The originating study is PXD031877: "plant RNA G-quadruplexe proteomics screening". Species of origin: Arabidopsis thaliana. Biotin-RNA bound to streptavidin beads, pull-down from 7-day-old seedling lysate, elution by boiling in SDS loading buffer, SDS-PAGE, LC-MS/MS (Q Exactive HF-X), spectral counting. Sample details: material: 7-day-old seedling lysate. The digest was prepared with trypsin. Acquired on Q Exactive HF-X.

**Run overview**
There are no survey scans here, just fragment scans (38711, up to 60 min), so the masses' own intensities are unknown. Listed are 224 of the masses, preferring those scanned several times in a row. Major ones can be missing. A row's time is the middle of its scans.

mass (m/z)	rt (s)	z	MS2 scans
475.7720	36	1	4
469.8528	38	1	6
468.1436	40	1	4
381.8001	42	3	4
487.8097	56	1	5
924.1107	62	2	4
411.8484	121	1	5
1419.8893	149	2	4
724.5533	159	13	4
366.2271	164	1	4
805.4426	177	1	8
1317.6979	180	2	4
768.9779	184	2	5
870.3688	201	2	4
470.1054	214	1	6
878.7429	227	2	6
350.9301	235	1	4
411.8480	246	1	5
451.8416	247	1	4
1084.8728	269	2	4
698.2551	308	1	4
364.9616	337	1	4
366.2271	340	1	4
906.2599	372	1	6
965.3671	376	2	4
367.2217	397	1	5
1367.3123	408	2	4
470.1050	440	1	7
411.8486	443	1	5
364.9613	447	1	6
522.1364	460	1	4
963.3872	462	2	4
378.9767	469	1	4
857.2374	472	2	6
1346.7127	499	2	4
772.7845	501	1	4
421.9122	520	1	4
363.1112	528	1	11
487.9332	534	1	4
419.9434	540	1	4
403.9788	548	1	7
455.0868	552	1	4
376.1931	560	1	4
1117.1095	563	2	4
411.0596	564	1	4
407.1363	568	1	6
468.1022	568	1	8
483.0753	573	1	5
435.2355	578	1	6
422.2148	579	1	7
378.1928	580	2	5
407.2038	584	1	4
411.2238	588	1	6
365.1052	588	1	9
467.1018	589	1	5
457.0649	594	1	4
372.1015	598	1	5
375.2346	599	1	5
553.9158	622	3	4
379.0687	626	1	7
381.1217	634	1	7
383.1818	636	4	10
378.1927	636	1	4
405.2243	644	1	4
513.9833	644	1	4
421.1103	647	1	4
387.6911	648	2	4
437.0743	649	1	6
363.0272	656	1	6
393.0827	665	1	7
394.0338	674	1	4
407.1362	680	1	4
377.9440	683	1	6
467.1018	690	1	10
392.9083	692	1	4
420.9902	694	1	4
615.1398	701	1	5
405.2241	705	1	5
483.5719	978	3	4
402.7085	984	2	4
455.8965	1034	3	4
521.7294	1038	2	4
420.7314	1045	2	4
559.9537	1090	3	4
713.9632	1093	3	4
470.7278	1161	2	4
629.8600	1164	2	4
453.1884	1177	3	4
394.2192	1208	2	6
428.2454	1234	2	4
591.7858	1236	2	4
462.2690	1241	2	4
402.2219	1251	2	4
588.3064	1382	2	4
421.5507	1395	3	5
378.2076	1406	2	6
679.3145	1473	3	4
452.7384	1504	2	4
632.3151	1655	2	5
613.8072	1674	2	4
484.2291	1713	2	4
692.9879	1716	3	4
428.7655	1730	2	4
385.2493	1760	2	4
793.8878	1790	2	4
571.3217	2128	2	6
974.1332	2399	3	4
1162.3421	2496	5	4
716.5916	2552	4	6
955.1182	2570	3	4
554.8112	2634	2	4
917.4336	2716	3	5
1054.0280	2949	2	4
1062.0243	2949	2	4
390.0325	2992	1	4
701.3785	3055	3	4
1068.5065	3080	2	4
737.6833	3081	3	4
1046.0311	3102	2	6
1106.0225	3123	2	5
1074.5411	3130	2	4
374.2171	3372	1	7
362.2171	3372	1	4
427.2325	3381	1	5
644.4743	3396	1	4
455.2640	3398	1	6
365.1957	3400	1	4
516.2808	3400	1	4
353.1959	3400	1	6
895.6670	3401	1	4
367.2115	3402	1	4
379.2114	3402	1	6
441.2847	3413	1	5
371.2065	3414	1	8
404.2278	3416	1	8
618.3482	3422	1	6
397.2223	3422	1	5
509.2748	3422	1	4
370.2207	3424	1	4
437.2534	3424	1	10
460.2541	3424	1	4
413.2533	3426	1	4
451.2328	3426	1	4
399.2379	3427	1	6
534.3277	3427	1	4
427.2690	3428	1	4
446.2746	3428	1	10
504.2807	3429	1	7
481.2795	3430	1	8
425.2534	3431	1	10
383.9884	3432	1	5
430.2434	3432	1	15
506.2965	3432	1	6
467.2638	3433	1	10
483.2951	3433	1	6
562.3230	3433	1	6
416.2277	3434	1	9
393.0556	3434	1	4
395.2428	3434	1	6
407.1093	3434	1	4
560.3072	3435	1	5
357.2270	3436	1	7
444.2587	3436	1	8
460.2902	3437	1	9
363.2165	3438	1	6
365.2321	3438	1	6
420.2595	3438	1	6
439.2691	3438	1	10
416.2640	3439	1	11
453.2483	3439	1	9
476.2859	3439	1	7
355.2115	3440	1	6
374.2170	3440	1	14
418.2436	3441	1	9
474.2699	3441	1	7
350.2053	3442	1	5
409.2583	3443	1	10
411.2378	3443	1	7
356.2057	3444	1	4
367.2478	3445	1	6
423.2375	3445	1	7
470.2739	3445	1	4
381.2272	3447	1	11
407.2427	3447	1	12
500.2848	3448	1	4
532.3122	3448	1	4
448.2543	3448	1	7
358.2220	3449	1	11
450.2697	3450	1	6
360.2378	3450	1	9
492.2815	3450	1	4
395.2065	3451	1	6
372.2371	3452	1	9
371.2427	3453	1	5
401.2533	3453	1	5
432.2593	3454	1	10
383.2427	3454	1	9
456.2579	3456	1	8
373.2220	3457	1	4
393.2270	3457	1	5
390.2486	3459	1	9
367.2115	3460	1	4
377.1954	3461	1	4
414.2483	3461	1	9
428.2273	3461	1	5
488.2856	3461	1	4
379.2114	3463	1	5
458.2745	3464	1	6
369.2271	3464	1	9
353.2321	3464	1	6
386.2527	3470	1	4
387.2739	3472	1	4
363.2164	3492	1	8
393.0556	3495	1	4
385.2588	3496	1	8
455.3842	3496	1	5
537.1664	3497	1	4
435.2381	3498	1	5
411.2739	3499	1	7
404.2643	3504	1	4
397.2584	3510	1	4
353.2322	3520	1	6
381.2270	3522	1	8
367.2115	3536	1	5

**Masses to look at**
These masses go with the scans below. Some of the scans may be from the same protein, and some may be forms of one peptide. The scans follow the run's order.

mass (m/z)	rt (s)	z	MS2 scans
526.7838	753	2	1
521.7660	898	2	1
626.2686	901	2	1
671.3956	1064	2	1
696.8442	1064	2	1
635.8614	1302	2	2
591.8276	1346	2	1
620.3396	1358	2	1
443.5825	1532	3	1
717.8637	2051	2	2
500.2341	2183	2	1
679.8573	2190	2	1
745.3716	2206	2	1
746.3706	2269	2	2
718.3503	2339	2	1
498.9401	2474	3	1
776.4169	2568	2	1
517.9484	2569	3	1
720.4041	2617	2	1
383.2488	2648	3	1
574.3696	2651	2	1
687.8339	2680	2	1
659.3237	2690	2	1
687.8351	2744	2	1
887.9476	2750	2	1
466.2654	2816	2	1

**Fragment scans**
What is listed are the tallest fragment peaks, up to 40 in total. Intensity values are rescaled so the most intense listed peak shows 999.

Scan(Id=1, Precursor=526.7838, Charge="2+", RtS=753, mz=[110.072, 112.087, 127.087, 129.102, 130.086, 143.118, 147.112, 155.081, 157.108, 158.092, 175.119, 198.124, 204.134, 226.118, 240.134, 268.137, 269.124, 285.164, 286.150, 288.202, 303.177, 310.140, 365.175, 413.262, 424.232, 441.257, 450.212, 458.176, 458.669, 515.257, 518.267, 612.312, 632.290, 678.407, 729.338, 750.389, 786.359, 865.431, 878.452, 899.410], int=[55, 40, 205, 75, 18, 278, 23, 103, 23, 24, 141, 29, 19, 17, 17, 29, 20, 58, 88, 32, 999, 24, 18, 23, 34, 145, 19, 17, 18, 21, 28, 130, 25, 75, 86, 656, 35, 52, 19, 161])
Leading candidate: (+57.02)-LNRPPDQR, 60%
From: Large ribosomal subunit protein bL17c (RPL17, Q9M385), if the peptide is right
Identified fragments: 175.119 (y1) | 303.177 (y2) | 515.257 (y4) | 612.312 (y5) | 441.257 (b3) | 750.389 (b6) | 878.452 (b7) | 157.108 (y1-H2O) | 158.092 (y1-NH3) | 286.150 (y2-NH3) | 865.431 (y7-NH3) | 424.232 (b3-NH3) | 143.118 (a1) | 413.262 (a3) | 518.267 (p-NH3++) | 310.140 (int PPD) | 112.087 (Imm-R-NH3)

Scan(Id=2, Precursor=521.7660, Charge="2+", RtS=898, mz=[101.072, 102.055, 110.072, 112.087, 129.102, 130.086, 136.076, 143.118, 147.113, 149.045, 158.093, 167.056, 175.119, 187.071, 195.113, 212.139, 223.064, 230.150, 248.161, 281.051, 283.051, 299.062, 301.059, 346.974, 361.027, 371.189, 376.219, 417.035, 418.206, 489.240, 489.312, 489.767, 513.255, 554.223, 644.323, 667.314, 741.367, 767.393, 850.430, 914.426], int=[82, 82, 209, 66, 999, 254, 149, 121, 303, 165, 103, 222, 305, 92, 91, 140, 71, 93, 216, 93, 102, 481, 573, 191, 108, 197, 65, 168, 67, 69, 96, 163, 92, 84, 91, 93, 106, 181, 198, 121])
Leading candidate: KM(+15.99)YDIQTK, 99%
From: Large ribosomal subunit protein uL23z (RPL23AA, Q8LD46) (or a close relative)
Identified fragments: 147.113 (y1) | 248.161 (y2) | 376.219 (y3) | 767.393 (y6) | 914.426 (y7) | 554.223 (b4) | 667.314 (b5) | 129.102 (y1-H2O) | 130.086 (y1-NH3) | 230.150 (y2-H2O) | 850.430 (y7-CH4SO) | 212.139 (b2-CH4SO) | 489.767 (p-CH4SO++) | 513.255 (p-NH3++) | 101.072 (Imm-Q) | 136.076 (Imm-Y)

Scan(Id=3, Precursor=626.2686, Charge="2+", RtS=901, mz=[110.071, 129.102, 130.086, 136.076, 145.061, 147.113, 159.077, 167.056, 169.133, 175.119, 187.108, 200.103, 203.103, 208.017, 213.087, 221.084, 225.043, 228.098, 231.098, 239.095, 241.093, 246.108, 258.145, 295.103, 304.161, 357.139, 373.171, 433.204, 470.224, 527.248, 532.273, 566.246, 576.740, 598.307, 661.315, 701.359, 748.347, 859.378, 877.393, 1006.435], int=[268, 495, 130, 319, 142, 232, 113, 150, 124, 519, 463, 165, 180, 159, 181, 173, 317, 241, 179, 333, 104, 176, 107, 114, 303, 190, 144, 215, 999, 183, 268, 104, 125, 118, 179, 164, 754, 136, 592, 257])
Leading candidate: SGTEESEVEER, 99%
From: Uncharacterized protein (At2g22795, F4IKG5)
Identified fragments: 175.119 (y1) | 304.161 (y2) | 433.204 (y3) | 532.273 (y4) | 661.315 (y5) | 748.347 (y6) | 877.393 (y7) | 1006.435 (y8) | 145.061 (b2) | 246.108 (b3) | 859.378 (y7-H2O) | 228.098 (b3-H2O) | 357.139 (b4-H2O)

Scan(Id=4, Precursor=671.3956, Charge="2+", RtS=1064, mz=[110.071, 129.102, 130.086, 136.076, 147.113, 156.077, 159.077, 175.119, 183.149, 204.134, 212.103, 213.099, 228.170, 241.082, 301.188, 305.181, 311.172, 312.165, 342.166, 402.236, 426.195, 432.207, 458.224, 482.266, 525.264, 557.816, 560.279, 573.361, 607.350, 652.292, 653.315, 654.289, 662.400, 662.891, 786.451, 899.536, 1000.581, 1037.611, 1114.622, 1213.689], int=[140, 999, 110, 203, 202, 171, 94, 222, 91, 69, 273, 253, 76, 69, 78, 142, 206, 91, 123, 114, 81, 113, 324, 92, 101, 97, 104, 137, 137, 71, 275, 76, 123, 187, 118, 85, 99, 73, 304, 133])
Leading candidate: KVNTLIRPDGTK, 99%
From: Large ribosomal subunit protein uL23z (RPL23AA, Q8LD46) (or a close relative)
Identified fragments: 147.113 (y1) | 305.181 (y3) | 786.451 (y7) | 899.536 (y8) | 1000.581 (y9) | 1114.622 (y10) | 557.816 (y10++) | 1213.689 (y11) | 607.350 (y11++) | 228.170 (b2) | 1037.611 (b9) | 129.102 (y1-H2O) | 130.086 (y1-NH3)

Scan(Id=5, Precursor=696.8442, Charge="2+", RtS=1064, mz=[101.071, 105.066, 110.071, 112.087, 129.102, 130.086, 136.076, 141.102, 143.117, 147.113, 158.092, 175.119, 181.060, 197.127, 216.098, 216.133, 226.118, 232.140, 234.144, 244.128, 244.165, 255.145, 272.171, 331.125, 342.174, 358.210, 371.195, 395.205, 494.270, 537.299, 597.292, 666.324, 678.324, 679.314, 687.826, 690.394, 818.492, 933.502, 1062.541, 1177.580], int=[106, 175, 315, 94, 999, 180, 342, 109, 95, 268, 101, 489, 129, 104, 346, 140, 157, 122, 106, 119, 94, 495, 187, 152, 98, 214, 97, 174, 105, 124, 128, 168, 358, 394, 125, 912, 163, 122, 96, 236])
Leading candidate: SQDEDKPVVYGR, 99%
From: Large ribosomal subunit protein uL29m (AT9943_LOCUS622, A0A5S9T5N7)
Identified fragments: 175.119 (y1) | 232.140 (y2) | 395.205 (y3) | 494.270 (y4) | 690.394 (y6) | 818.492 (y7) | 933.502 (y8) | 1062.541 (y9) | 1177.580 (y10) | 216.098 (b2) | 331.125 (b3) | 158.092 (y1-NH3) | 687.826 (p-H2O++) | 101.071 (Imm-Q) | 112.087 (Imm-R-NH3) | 136.076 (Imm-Y)

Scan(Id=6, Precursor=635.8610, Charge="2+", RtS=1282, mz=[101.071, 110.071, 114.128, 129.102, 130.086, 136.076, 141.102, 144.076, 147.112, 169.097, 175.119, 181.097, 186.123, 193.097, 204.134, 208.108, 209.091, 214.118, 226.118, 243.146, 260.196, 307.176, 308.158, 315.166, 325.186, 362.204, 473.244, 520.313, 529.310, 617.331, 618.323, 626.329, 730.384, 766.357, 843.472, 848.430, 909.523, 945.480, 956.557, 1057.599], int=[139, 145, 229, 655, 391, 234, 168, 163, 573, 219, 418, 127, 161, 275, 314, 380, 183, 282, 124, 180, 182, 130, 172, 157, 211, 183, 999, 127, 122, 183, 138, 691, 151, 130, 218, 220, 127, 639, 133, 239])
Leading candidate: no peptide assigned

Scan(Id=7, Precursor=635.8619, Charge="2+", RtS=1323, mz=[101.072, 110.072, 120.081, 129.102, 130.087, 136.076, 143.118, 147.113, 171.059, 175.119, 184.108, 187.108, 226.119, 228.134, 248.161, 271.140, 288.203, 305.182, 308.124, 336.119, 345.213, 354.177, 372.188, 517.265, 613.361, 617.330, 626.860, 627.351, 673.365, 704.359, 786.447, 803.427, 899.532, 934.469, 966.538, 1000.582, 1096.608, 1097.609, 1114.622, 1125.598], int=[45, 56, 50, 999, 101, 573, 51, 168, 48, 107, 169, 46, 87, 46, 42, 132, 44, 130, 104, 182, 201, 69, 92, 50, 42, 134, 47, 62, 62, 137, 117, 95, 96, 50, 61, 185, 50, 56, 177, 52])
Compared with scan 4, this peptide measures about 71.07 Da lighter. Shared peaks include scan 4's y1, y3, y7, y8, y9 and y10. Moved by the same mass: scan 4's b9 to 966.538 (b8 here).
Leading candidate: (+57.02)-VNTLIRPDGTK, 85%
From: Large ribosomal subunit protein uL23z (RPL23AA, Q8LD46) (or a close relative)
Identified fragments: 147.113 (y1) | 248.161 (y2) | 305.182 (y3) | 517.265 (y5) | 673.365 (y6) | 786.447 (y7) | 899.532 (y8) | 1000.582 (y9) | 1114.622 (y10) | 271.140 (b2) | 372.188 (b3) | 966.538 (b8) | 130.087 (y1-NH3) | 1096.608 (y10-H2O) | 354.177 (b3-H2O) | 129.102 (a1) | 626.860 (p-H2O++) | 627.351 (p-NH3++) | 1097.609 (y10-H2O 13C)

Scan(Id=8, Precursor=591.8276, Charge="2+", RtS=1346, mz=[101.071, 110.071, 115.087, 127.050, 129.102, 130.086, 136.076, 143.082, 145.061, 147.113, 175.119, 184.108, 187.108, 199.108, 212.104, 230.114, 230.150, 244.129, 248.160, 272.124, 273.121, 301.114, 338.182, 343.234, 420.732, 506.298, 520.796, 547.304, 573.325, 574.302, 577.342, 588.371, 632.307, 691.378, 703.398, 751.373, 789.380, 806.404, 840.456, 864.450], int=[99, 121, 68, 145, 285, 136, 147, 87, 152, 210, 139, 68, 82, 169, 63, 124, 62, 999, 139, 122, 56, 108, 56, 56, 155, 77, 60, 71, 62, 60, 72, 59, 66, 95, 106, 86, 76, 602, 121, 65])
Leading candidate: AASLHDGVLATK, 99%
From: Helicase ATP-binding domain-containing protein (AXX17_At5g33380, A0A178UJD5)
Identified fragments: 147.113 (y1) | 248.160 (y2) | 588.371 (y6) | 703.398 (y7) | 840.456 (y8) | 420.732 (y8++) | 143.082 (b2) | 230.114 (b3) | 751.373 (b8) | 864.450 (b9) | 129.102 (y1-H2O) | 130.086 (y1-NH3) | 230.150 (y2-H2O) | 547.304 (y11-H2O++) | 212.104 (b3-H2O) | 115.087 (a2) | 272.124 (int DGV) | 338.182 (int SLH) | 110.071 (Imm-H)

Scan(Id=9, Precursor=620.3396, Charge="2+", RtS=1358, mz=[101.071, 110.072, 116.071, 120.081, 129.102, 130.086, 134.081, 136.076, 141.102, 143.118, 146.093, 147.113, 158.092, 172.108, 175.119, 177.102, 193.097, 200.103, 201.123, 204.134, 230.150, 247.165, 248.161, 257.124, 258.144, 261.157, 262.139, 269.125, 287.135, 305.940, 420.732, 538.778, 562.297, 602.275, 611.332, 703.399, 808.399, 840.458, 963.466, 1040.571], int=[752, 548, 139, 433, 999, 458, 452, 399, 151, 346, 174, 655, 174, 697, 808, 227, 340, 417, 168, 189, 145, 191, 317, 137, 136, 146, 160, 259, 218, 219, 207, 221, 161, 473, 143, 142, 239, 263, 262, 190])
Compared with scan 8, this peptide measures about 57.02 Da heavier. The peaks in common include scan 8's y1, y2, y7, y8 and y8++. Moved by the same mass: scan 8's b2 to 200.103, b3 to 287.135, b8 to 808.399.
Leading candidate: (+57.02)-AASLHDGVLATK, 70%
From: Helicase ATP-binding domain-containing protein (AXX17_At5g33380, A0A178UJD5), if the peptide is right
Identified fragments: 147.113 (y1) | 248.161 (y2) | 703.399 (y7) | 840.458 (y8) | 420.732 (y8++) | 1040.571 (y10) | 200.103 (b2) | 287.135 (b3) | 808.399 (b8) | 129.102 (y1-H2O) | 130.086 (y1-NH3) | 230.150 (y2-H2O) | 269.125 (b3-H2O) | 101.071 (a1) | 172.108 (a2) | 611.332 (p-H2O++) | 201.123 (int SL) | 110.072 (Imm-H)

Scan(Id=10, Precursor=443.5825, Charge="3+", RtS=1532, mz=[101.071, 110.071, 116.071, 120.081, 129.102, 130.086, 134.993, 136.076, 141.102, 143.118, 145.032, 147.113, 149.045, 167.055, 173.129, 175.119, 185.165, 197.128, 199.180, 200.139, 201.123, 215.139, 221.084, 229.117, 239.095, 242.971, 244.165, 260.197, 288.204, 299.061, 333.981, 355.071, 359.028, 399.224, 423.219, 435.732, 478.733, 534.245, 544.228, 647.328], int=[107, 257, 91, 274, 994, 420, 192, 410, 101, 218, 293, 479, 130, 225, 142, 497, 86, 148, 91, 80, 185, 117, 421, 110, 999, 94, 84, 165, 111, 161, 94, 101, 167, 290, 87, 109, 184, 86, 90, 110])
Leading candidate: NKLDH(+57.02)YQILK, 15% or (+57.02)-NKLDHYQILK, 15%
The doubt is over which residue is modified.
From: Large ribosomal subunit protein uL23z (RPL23AA, Q8LD46) (or a close relative), if the peptide is right
Identified fragments (best match): 147.113 (y1) | 260.197 (y2) | 478.733 (b7++) | 129.102 (y1-H2O) | 130.086 (y1-NH3) | 647.328 (b5-H2O) | 101.071 (Imm-Q) | 110.071 (Imm-H) | 136.076 (Imm-Y)

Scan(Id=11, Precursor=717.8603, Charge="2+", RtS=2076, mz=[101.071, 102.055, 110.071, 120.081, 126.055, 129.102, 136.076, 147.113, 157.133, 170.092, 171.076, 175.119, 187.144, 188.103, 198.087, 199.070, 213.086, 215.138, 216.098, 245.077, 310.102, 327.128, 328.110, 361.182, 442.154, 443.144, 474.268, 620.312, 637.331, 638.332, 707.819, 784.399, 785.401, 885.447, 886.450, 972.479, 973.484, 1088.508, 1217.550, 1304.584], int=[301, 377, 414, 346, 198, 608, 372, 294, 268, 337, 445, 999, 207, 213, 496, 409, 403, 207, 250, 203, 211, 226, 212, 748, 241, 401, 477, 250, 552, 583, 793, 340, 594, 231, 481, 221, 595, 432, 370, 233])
Leading candidate: LTPDYDALDVANK, 60%
From: Large ribosomal subunit protein uL23z (RPL23AA, Q8LD46) (or a close relative), if the peptide is right
Identified fragments: 147.113 (y1) | 215.138 (b2) | 129.102 (y1-H2O) | 1304.584 (y12-NH3) | 187.144 (a2) | 136.076 (Imm-Y)
Probable co-eluting peptide: QSEDSTFYLGER (2+), giving 175.119 (y1) | 216.098 (b2) | 361.182 (y3) | 474.268 (y4) | 637.331 (y5) | 784.399 (y6) | 885.447 (y7) | 972.479 (y8)

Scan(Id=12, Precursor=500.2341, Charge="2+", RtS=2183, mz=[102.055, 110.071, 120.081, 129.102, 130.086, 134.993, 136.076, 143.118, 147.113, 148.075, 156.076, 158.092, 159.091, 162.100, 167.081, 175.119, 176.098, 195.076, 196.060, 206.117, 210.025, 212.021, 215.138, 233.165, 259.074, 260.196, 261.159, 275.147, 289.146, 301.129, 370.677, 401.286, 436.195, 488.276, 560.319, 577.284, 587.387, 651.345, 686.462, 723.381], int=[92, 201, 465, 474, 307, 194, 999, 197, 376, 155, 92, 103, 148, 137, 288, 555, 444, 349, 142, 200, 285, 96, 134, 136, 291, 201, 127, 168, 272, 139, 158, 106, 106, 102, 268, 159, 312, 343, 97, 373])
Leading candidate: EM(+15.99)YGGWLK, 99%
From: Helicase ATP-binding domain-containing protein (AXX17_At5g33380, A0A178UJD5)
Identified fragments: 147.113 (y1) | 260.196 (y2) | 560.319 (y5) | 723.381 (y6) | 129.102 (y1-H2O) | 130.086 (y1-NH3) | 259.074 (b2-H2O) | 102.055 (a1) | 301.129 (int GGW) | 136.076 (Imm-Y) | 159.091 (Imm-W)

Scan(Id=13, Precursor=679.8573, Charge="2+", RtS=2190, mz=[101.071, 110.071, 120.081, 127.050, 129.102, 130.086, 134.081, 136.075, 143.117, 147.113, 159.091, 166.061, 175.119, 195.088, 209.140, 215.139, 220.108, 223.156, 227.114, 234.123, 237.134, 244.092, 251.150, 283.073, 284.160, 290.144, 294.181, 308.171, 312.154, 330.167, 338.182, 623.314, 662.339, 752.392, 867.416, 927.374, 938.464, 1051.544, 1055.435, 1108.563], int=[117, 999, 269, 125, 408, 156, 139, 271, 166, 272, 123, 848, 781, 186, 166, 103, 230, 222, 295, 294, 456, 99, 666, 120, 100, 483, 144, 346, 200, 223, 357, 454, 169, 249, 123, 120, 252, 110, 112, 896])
Leading candidate: IHGLADALTYER, 99%
From: Helicase ATP-binding domain-containing protein (AXX17_At5g33380, A0A178UJD5)
Identified fragments: 175.119 (y1) | 752.392 (y6) | 867.416 (y7) | 938.464 (y8) | 1051.544 (y9) | 1108.563 (y10) | 623.314 (y11++) | 251.150 (b2) | 308.171 (b3) | 223.156 (a2) | 195.088 (int HG) | 215.139 (int LT) | 110.071 (Imm-H) | 136.075 (Imm-Y)

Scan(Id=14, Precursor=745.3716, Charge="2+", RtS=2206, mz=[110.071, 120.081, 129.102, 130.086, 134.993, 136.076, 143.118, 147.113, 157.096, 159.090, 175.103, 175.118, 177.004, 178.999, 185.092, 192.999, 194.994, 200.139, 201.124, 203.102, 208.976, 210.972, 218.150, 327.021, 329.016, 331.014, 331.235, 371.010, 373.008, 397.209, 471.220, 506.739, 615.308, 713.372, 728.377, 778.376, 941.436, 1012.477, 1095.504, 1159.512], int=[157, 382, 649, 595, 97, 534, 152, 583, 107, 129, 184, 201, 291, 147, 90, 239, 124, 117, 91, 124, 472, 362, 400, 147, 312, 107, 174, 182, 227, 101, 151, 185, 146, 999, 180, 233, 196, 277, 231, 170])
Leading candidate: RSEIEYYAM(+15.99)LAK, 99%
From: Large ribosomal subunit protein eL30x (RPL30C, Q9LSA3) (or a close relative)
Identified fragments: 147.113 (y1) | 218.150 (y2) | 331.235 (y3) | 615.308 (b5) | 778.376 (b6) | 941.436 (b7) | 471.220 (b7++) | 1012.477 (b8) | 506.739 (b8++) | 1159.512 (b9) | 129.102 (y1-H2O) | 130.086 (y1-NH3) | 200.139 (y2-H2O) | 201.124 (y2-NH3) | 1095.504 (b9-CH4SO) | 713.372 (p-CH4SO++) | 136.076 (Imm-Y)

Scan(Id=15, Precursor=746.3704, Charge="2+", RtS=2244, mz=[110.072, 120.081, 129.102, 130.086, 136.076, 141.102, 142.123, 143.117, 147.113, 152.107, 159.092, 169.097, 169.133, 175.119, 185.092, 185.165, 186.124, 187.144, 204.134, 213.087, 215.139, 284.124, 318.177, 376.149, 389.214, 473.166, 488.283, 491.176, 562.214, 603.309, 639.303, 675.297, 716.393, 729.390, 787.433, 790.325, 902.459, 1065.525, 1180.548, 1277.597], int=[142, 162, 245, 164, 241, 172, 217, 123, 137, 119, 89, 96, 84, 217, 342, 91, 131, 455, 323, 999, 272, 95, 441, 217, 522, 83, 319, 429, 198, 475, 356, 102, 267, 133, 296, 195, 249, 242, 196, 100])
Leading candidate: unassigned

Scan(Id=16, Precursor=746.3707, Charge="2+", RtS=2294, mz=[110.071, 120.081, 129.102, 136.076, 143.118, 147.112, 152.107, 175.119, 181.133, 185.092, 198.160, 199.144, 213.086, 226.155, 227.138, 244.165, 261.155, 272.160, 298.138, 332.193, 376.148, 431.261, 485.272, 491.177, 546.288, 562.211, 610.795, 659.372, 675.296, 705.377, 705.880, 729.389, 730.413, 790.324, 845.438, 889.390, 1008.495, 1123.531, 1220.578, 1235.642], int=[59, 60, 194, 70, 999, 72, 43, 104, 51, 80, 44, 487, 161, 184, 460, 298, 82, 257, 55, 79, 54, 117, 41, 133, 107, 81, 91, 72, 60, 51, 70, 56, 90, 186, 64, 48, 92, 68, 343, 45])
Leading candidate: (+57.02)-LTPDYDALDVANK, 70%
From: Large ribosomal subunit protein uL23z (RPL23AA, Q8LD46) (or a close relative), if the peptide is right
Identified fragments: 147.112 (y1) | 261.155 (y2) | 332.193 (y3) | 431.261 (y4) | 546.288 (y5) | 659.372 (y6) | 730.413 (y7) | 845.438 (y8) | 1008.495 (y9) | 1123.531 (y10) | 1220.578 (y11) | 610.795 (y11++) | 272.160 (b2) | 129.102 (y1-H2O) | 143.118 (a1) | 244.165 (a2) | 185.092 (int PD-CO) | 213.086 (int PD) | 376.148 (int PDY) | 491.177 (int PDYD) | 562.211 (int PDYDA) | 675.296 (int PDYDAL) | 136.076 (Imm-Y)

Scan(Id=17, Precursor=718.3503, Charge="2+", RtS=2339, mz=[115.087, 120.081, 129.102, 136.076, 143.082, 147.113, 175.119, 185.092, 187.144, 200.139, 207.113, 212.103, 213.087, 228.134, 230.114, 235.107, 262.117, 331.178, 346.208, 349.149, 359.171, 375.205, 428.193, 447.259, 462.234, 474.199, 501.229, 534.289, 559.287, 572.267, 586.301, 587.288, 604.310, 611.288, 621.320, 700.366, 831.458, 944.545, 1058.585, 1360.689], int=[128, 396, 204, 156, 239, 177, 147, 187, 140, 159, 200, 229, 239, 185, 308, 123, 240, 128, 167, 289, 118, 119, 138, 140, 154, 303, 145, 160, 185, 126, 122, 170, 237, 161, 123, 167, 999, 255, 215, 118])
Leading candidate: LTPDYDALDVAN(+0.98)K, 45%
From: Large ribosomal subunit protein uL23z (RPL23AA, Q8LD46) (or a close relative), if the peptide is right
Identified fragments: 147.113 (y1) | 611.288 (y11++) | 129.102 (y1-H2O) | 572.267 (b5-H2O) | 187.144 (a2) | 136.076 (Imm-Y)

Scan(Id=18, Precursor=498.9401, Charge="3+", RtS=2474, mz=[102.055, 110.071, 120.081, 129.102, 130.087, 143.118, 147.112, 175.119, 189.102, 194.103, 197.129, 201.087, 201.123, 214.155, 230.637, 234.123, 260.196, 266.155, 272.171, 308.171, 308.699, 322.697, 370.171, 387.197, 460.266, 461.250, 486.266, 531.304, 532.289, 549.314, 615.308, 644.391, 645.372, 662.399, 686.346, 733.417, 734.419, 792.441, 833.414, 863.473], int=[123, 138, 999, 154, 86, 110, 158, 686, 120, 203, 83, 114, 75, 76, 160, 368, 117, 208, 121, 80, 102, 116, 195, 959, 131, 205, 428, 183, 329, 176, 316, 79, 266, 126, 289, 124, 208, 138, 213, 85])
Leading candidate: QIVHALFAEVPDR, 99%
From: Large ribosomal subunit protein bL17c (RPL17, Q9M385)
Identified fragments: 175.119 (y1) | 387.197 (y3) | 194.103 (y3++) | 486.266 (y4) | 615.308 (y5) | 686.346 (y6) | 833.414 (y7) | 549.314 (b5) | 662.399 (b6) | 370.171 (y3-NH3) | 460.266 (b4-H2O) | 461.250 (b4-NH3) | 230.637 (b4-H2O++) | 531.304 (b5-H2O) | 532.289 (b5-NH3) | 266.155 (b5-H2O++) | 644.391 (b6-H2O) | 645.372 (b6-NH3) | 322.697 (b6-H2O++) | 792.441 (b7-NH3) | 863.473 (b8-NH3) | 214.155 (a2) | 197.129 (int VP) | 201.087 (int AE) | 308.171 (int VHA) | 102.055 (Imm-E) | 110.071 (Imm-H) | 120.081 (Imm-F)

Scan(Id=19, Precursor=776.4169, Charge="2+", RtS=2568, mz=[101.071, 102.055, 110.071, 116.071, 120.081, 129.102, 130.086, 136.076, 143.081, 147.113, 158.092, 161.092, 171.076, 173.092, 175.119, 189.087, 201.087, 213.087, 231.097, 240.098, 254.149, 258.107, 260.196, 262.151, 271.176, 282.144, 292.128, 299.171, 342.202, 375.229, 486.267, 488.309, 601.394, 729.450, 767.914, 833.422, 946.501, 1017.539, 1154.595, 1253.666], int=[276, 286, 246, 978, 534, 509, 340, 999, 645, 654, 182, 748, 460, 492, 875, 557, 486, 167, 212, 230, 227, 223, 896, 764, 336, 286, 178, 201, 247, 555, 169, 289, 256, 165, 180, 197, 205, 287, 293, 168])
Leading candidate: no confident match

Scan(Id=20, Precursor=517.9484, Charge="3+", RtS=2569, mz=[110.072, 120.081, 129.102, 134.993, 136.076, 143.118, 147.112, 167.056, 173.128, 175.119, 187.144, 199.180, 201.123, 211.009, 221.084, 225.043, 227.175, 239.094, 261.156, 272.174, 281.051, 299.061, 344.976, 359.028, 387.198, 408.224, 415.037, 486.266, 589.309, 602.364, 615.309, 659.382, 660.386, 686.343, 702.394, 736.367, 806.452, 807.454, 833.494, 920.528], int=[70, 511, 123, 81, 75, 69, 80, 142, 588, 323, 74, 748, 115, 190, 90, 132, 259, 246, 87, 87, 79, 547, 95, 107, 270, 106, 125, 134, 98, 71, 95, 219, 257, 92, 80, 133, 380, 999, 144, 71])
Leading candidate: QIVH(+57.02)ALFAEVPDR, 30% or (+57.02)-QIVHALFAEVPDR, 10%
The doubt is over which residue is modified.
From: Large ribosomal subunit protein bL17c (RPL17, Q9M385), if the peptide is right
Identified fragments (best match): 175.119 (y1) | 387.198 (y3) | 486.266 (y4) | 615.309 (y5) | 686.343 (y6) | 589.309 (b5-NH3) | 702.394 (b6-NH3) | 110.072 (Imm-H) | 120.081 (Imm-F)

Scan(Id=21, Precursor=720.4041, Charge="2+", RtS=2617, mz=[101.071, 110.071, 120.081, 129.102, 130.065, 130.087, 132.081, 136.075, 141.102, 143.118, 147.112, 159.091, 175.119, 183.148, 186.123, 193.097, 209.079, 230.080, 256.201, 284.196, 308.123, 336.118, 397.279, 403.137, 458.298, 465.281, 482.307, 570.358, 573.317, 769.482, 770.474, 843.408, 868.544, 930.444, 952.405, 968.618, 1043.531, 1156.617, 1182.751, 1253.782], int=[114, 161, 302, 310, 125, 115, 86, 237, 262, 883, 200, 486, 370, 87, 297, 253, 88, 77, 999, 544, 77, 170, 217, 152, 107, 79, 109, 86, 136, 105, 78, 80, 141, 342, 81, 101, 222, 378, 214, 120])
Leading candidate: (+57.02)-LILISSNC(+57.02)PPLR, 60%
From: Large ribosomal subunit protein eL30x (RPL30C, Q9LSA3) (or a close relative), if the peptide is right
Identified fragments: 175.119 (y1) | 482.307 (y4) | 843.408 (y7) | 930.444 (y8) | 1043.531 (y9) | 1156.617 (y10) | 284.196 (b2) | 397.279 (b3) | 465.281 (y4-NH3) | 143.118 (a1) | 256.201 (a2)

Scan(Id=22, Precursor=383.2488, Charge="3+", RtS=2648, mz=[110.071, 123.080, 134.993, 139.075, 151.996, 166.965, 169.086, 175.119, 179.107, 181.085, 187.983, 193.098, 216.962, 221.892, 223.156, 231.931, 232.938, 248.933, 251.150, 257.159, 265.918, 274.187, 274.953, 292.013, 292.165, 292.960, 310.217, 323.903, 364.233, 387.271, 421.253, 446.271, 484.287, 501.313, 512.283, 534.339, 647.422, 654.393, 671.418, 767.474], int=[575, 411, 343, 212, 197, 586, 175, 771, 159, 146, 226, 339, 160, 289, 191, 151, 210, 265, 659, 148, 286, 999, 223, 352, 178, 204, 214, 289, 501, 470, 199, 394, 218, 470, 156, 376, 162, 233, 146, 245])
Leading candidate: LLHLGLNIVR, 99%
From: Helicase ATP-binding domain-containing protein (AXX17_At5g33380, A0A178UJD5)
Identified fragments: 175.119 (y1) | 274.187 (y2) | 387.271 (y3) | 501.313 (y4) | 671.418 (y6) | 364.233 (b3) | 534.339 (b5) | 647.422 (b6) | 257.159 (y2-NH3) | 484.287 (y4-NH3) | 654.393 (y6-NH3) | 767.474 (y7-NH3) | 223.156 (int LH-CO) | 251.150 (int LH) | 421.253 (int LHLG) | 110.071 (Imm-H)

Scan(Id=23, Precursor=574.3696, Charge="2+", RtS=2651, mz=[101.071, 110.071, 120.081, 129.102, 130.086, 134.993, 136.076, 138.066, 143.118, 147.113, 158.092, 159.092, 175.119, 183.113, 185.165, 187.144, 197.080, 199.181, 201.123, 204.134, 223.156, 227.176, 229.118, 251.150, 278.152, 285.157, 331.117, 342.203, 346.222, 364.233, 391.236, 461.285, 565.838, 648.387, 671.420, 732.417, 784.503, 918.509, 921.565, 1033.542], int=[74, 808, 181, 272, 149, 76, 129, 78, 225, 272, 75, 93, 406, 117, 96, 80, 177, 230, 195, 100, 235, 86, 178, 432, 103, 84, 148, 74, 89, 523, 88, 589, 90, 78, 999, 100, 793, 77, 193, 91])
Same neutral mass as scan 22, at another charge and at about the same time. Shared peaks include scan 22's b3, y1 and y6.
Leading candidate: LLHLGLNIVR, 90%
From: Helicase ATP-binding domain-containing protein (AXX17_At5g33380, A0A178UJD5)
Identified fragments: 175.119 (y1) | 671.420 (y6) | 784.503 (y7) | 921.565 (y8) | 461.285 (y8++) | 227.176 (b2) | 364.233 (b3) | 158.092 (y1-NH3) | 346.222 (b3-H2O) | 199.181 (a2) | 223.156 (int LH-CO) | 251.150 (int LH) | 285.157 (int GLN) | 110.071 (Imm-H)

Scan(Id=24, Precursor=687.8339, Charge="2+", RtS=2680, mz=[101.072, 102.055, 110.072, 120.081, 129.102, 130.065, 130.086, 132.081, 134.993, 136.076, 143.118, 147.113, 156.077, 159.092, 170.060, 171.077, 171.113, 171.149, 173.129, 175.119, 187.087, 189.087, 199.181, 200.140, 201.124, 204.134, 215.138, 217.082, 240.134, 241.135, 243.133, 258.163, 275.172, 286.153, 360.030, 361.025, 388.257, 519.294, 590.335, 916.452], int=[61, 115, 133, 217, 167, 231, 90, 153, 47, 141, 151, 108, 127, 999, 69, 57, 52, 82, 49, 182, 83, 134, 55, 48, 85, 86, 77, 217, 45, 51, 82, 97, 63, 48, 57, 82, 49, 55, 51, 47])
Leading candidate: not identified

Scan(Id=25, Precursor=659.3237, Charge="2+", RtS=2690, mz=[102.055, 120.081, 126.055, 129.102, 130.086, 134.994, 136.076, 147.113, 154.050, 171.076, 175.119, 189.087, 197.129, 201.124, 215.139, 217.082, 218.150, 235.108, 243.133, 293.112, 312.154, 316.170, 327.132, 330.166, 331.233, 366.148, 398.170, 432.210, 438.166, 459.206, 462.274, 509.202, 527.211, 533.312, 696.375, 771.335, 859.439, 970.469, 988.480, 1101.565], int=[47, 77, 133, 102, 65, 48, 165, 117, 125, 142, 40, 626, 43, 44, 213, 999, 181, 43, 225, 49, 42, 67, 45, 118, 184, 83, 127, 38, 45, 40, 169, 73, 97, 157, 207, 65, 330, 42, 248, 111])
Against scan 14, this peptide measures about 172.10 Da lighter. Shared peaks include that scan's y1, y2 and y3.
Leading candidate: SEIEYYAMLAK, 99%
From: Large ribosomal subunit protein eL30x (RPL30C, Q9LSA3) (or a close relative)
Identified fragments: 147.113 (y1) | 218.150 (y2) | 331.233 (y3) | 462.274 (y4) | 533.312 (y5) | 696.375 (y6) | 859.439 (y7) | 988.480 (y8) | 1101.565 (y9) | 217.082 (b2) | 330.166 (b3) | 459.206 (b4) | 129.102 (y1-H2O) | 130.086 (y1-NH3) | 201.124 (y2-NH3) | 970.469 (y8-H2O) | 312.154 (b3-H2O) | 189.087 (a2) | 215.139 (int EI-CO) | 235.108 (int YA) | 243.133 (int EI) | 293.112 (int EY) | 316.170 (int AML) | 327.132 (int YY) | 366.148 (int YAM) | 398.170 (int YYA) | 527.211 (int EYYA) | 102.055 (Imm-E) | 136.076 (Imm-Y)

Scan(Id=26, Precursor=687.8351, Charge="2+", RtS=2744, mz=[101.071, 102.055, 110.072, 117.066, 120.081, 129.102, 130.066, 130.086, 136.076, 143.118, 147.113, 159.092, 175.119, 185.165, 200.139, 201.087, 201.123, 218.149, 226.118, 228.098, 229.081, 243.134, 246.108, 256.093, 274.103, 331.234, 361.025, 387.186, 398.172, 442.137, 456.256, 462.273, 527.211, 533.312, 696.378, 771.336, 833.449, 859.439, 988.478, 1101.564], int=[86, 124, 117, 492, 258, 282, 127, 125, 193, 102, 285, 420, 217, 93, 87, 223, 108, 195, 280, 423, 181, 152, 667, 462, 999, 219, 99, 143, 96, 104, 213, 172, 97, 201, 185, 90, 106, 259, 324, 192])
Against scan 25, the neutral mass is about 57.02 Da heavier. Shared peaks include that scan's y2, y3, y4, y5, y6, y7, y8 and y9. Moved by the same mass: scan 25's b2 to 274.103, b3 to 387.186.
Leading candidate: (+57.02)-SEIEYYAMLAK, 70%
From: Large ribosomal subunit protein eL30x (RPL30C, Q9LSA3) (or a close relative), if the peptide is right
Identified fragments: 147.113 (y1) | 218.149 (y2) | 331.234 (y3) | 462.273 (y4) | 533.312 (y5) | 696.378 (y6) | 859.439 (y7) | 988.478 (y8) | 1101.564 (y9) | 274.103 (b2) | 387.186 (b3) | 129.102 (y1-H2O) | 130.086 (y1-NH3) | 200.139 (y2-H2O) | 201.123 (y2-NH3) | 256.093 (b2-H2O) | 117.066 (a1) | 246.108 (a2) | 243.134 (int EI) | 398.172 (int YYA) | 527.211 (int EYYA) | 102.055 (Imm-E) | 136.076 (Imm-Y)

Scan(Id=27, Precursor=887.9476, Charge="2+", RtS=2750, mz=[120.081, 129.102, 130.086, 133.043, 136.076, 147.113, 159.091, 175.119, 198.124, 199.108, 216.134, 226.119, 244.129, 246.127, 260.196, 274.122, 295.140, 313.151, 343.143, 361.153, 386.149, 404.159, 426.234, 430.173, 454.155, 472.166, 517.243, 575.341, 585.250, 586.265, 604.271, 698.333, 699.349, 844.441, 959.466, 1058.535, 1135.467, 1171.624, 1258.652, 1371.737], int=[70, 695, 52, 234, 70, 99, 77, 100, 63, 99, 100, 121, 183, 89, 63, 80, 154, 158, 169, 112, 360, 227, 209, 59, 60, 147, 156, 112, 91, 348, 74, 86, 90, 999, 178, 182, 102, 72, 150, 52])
Leading candidate: (+57.02)-VSC(+57.02)LSIVDPGDSDIIK, 70%
From: Large ribosomal subunit protein eL30x (RPL30C, Q9LSA3) (or a close relative), if the peptide is right
Identified fragments: 147.113 (y1) | 260.196 (y2) | 575.341 (y5) | 844.441 (y8) | 959.466 (y9) | 1058.535 (y10) | 1171.624 (y11) | 1258.652 (y12) | 1371.737 (y13) | 244.129 (b2) | 404.159 (b3) | 517.243 (b4) | 604.271 (b5) | 130.086 (y1-NH3) | 226.119 (b2-H2O) | 386.149 (b3-H2O) | 586.265 (b5-H2O) | 699.349 (b6-H2O) | 129.102 (a1) | 216.134 (a2) | 246.127 (int C(+57.02)L-CO) | 274.122 (int C(+57.02)L) | 343.143 (int SC(+57.02)L-H2O) | 361.153 (int SC(+57.02)L) | 472.166 (int PGDSD) | 585.250 (int PGDSDI) | 133.043 (Imm-C(cam))

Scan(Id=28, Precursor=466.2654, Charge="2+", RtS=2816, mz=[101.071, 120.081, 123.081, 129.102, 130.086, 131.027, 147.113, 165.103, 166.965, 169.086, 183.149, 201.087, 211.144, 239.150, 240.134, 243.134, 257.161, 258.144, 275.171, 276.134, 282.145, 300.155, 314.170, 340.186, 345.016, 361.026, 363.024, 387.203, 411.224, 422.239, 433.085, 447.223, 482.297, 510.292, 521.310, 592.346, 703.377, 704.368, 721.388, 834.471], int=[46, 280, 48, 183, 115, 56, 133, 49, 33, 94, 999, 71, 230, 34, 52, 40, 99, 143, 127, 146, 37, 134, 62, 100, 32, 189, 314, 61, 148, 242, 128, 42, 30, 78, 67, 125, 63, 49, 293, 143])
Leading candidate: EALPVFQK, 99%
From: F-box/LRR-repeat protein At3g62440 (At3g62440, Q9LZP6)
Identified fragments: 147.113 (y1) | 275.171 (y2) | 422.239 (y3) | 521.310 (y4) | 201.087 (b2) | 314.170 (b3) | 411.224 (b4) | 510.292 (b5) | 129.102 (y1-H2O) | 130.086 (y1-NH3) | 257.161 (y2-H2O) | 258.144 (y2-NH3) | 482.297 (a5) | 101.071 (Imm-Q) | 120.081 (Imm-F)

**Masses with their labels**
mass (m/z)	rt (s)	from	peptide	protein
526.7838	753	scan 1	(+57.02)-LNRPPDQR (uncertain)	RPL17, if the peptide is right
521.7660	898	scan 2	KM(+15.99)YDIQTK	RPL23AA (or a close relative)
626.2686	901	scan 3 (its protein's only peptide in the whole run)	SGTEESEVEER	Uncharacterized protein (F4IKG5) (rests on one peptide)
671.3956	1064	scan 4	KVNTLIRPDGTK	RPL23AA (or a close relative)
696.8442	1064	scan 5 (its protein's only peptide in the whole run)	SQDEDKPVVYGR	Large ribosomal subunit protein uL29m (A0A5S9T5N7) (rests on one peptide)
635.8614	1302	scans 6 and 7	(+57.02)-VNTLIRPDGTK	RPL23AA (or a close relative)
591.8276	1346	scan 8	AASLHDGVLATK	Helicase ATP-binding domain-containing protein (A0A178UJD5)
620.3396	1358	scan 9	(+57.02)-AASLHDGVLATK (uncertain)	Helicase ATP-binding domain-containing protein (A0A178UJD5), if the peptide is right
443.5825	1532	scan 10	NKLDH(+57.02)YQILK (only a guess)	RPL23AA (or a close relative), if the peptide is right
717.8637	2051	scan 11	LTPDYDALDVANK (uncertain)	RPL23AA (or a close relative), if the peptide is right
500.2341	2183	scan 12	EM(+15.99)YGGWLK	Helicase ATP-binding domain-containing protein (A0A178UJD5)
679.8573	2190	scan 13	IHGLADALTYER	Helicase ATP-binding domain-containing protein (A0A178UJD5)
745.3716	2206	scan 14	RSEIEYYAM(+15.99)LAK	RPL30C (or a close relative)
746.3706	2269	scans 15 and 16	(+57.02)-LTPDYDALDVANK (uncertain)	RPL23AA (or a close relative), if the peptide is right
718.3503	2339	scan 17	LTPDYDALDVAN(+0.98)K (only a guess)	RPL23AA (or a close relative), if the peptide is right
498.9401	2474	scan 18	QIVHALFAEVPDR	RPL17
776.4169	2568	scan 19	unknown	-
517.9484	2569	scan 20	QIVH(+57.02)ALFAEVPDR (only a guess)	RPL17, if the peptide is right
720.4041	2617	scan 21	(+57.02)-LILISSNC(+57.02)PPLR (uncertain)	RPL30C (or a close relative), if the peptide is right
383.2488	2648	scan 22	LLHLGLNIVR	Helicase ATP-binding domain-containing protein (A0A178UJD5)
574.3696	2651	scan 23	LLHLGLNIVR	Helicase ATP-binding domain-containing protein (A0A178UJD5)
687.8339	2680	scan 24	unknown	-
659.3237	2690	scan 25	SEIEYYAMLAK	RPL30C (or a close relative)
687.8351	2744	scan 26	(+57.02)-SEIEYYAMLAK (uncertain)	RPL30C (or a close relative), if the peptide is right
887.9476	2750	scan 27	(+57.02)-VSC(+57.02)LSIVDPGDSDIIK (uncertain)	RPL30C (or a close relative), if the peptide is right
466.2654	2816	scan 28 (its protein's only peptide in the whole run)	EALPVFQK	At3g62440 (rests on one peptide)

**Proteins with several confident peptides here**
- Scans 2, 4 and 7: 3 peptides of Large ribosomal subunit protein uL23z (RPL23AA, Q8LD46). These scans cover residues 113-132 of its 154 residues. Each could also come from a close relative. Scans 10, 11, 16 and 17 may belong here too.
- Scans 8, 12, 13, 22 and 23: 4 peptides of Helicase ATP-binding domain-containing protein (AXX17_At5g33380, A0A178UJD5). These scans cover residues 418-429, 551-560, 719-730 and 748-755 of its 961 residues. Scan 9 may belong here too.
- Scans 14 and 25: 2 peptides of Large ribosomal subunit protein eL30x (RPL30C, Q9LSA3). These scans cover residues 57-68 of its 112 residues. Each could also come from a close relative. Scans 21, 26 and 27 may belong here too.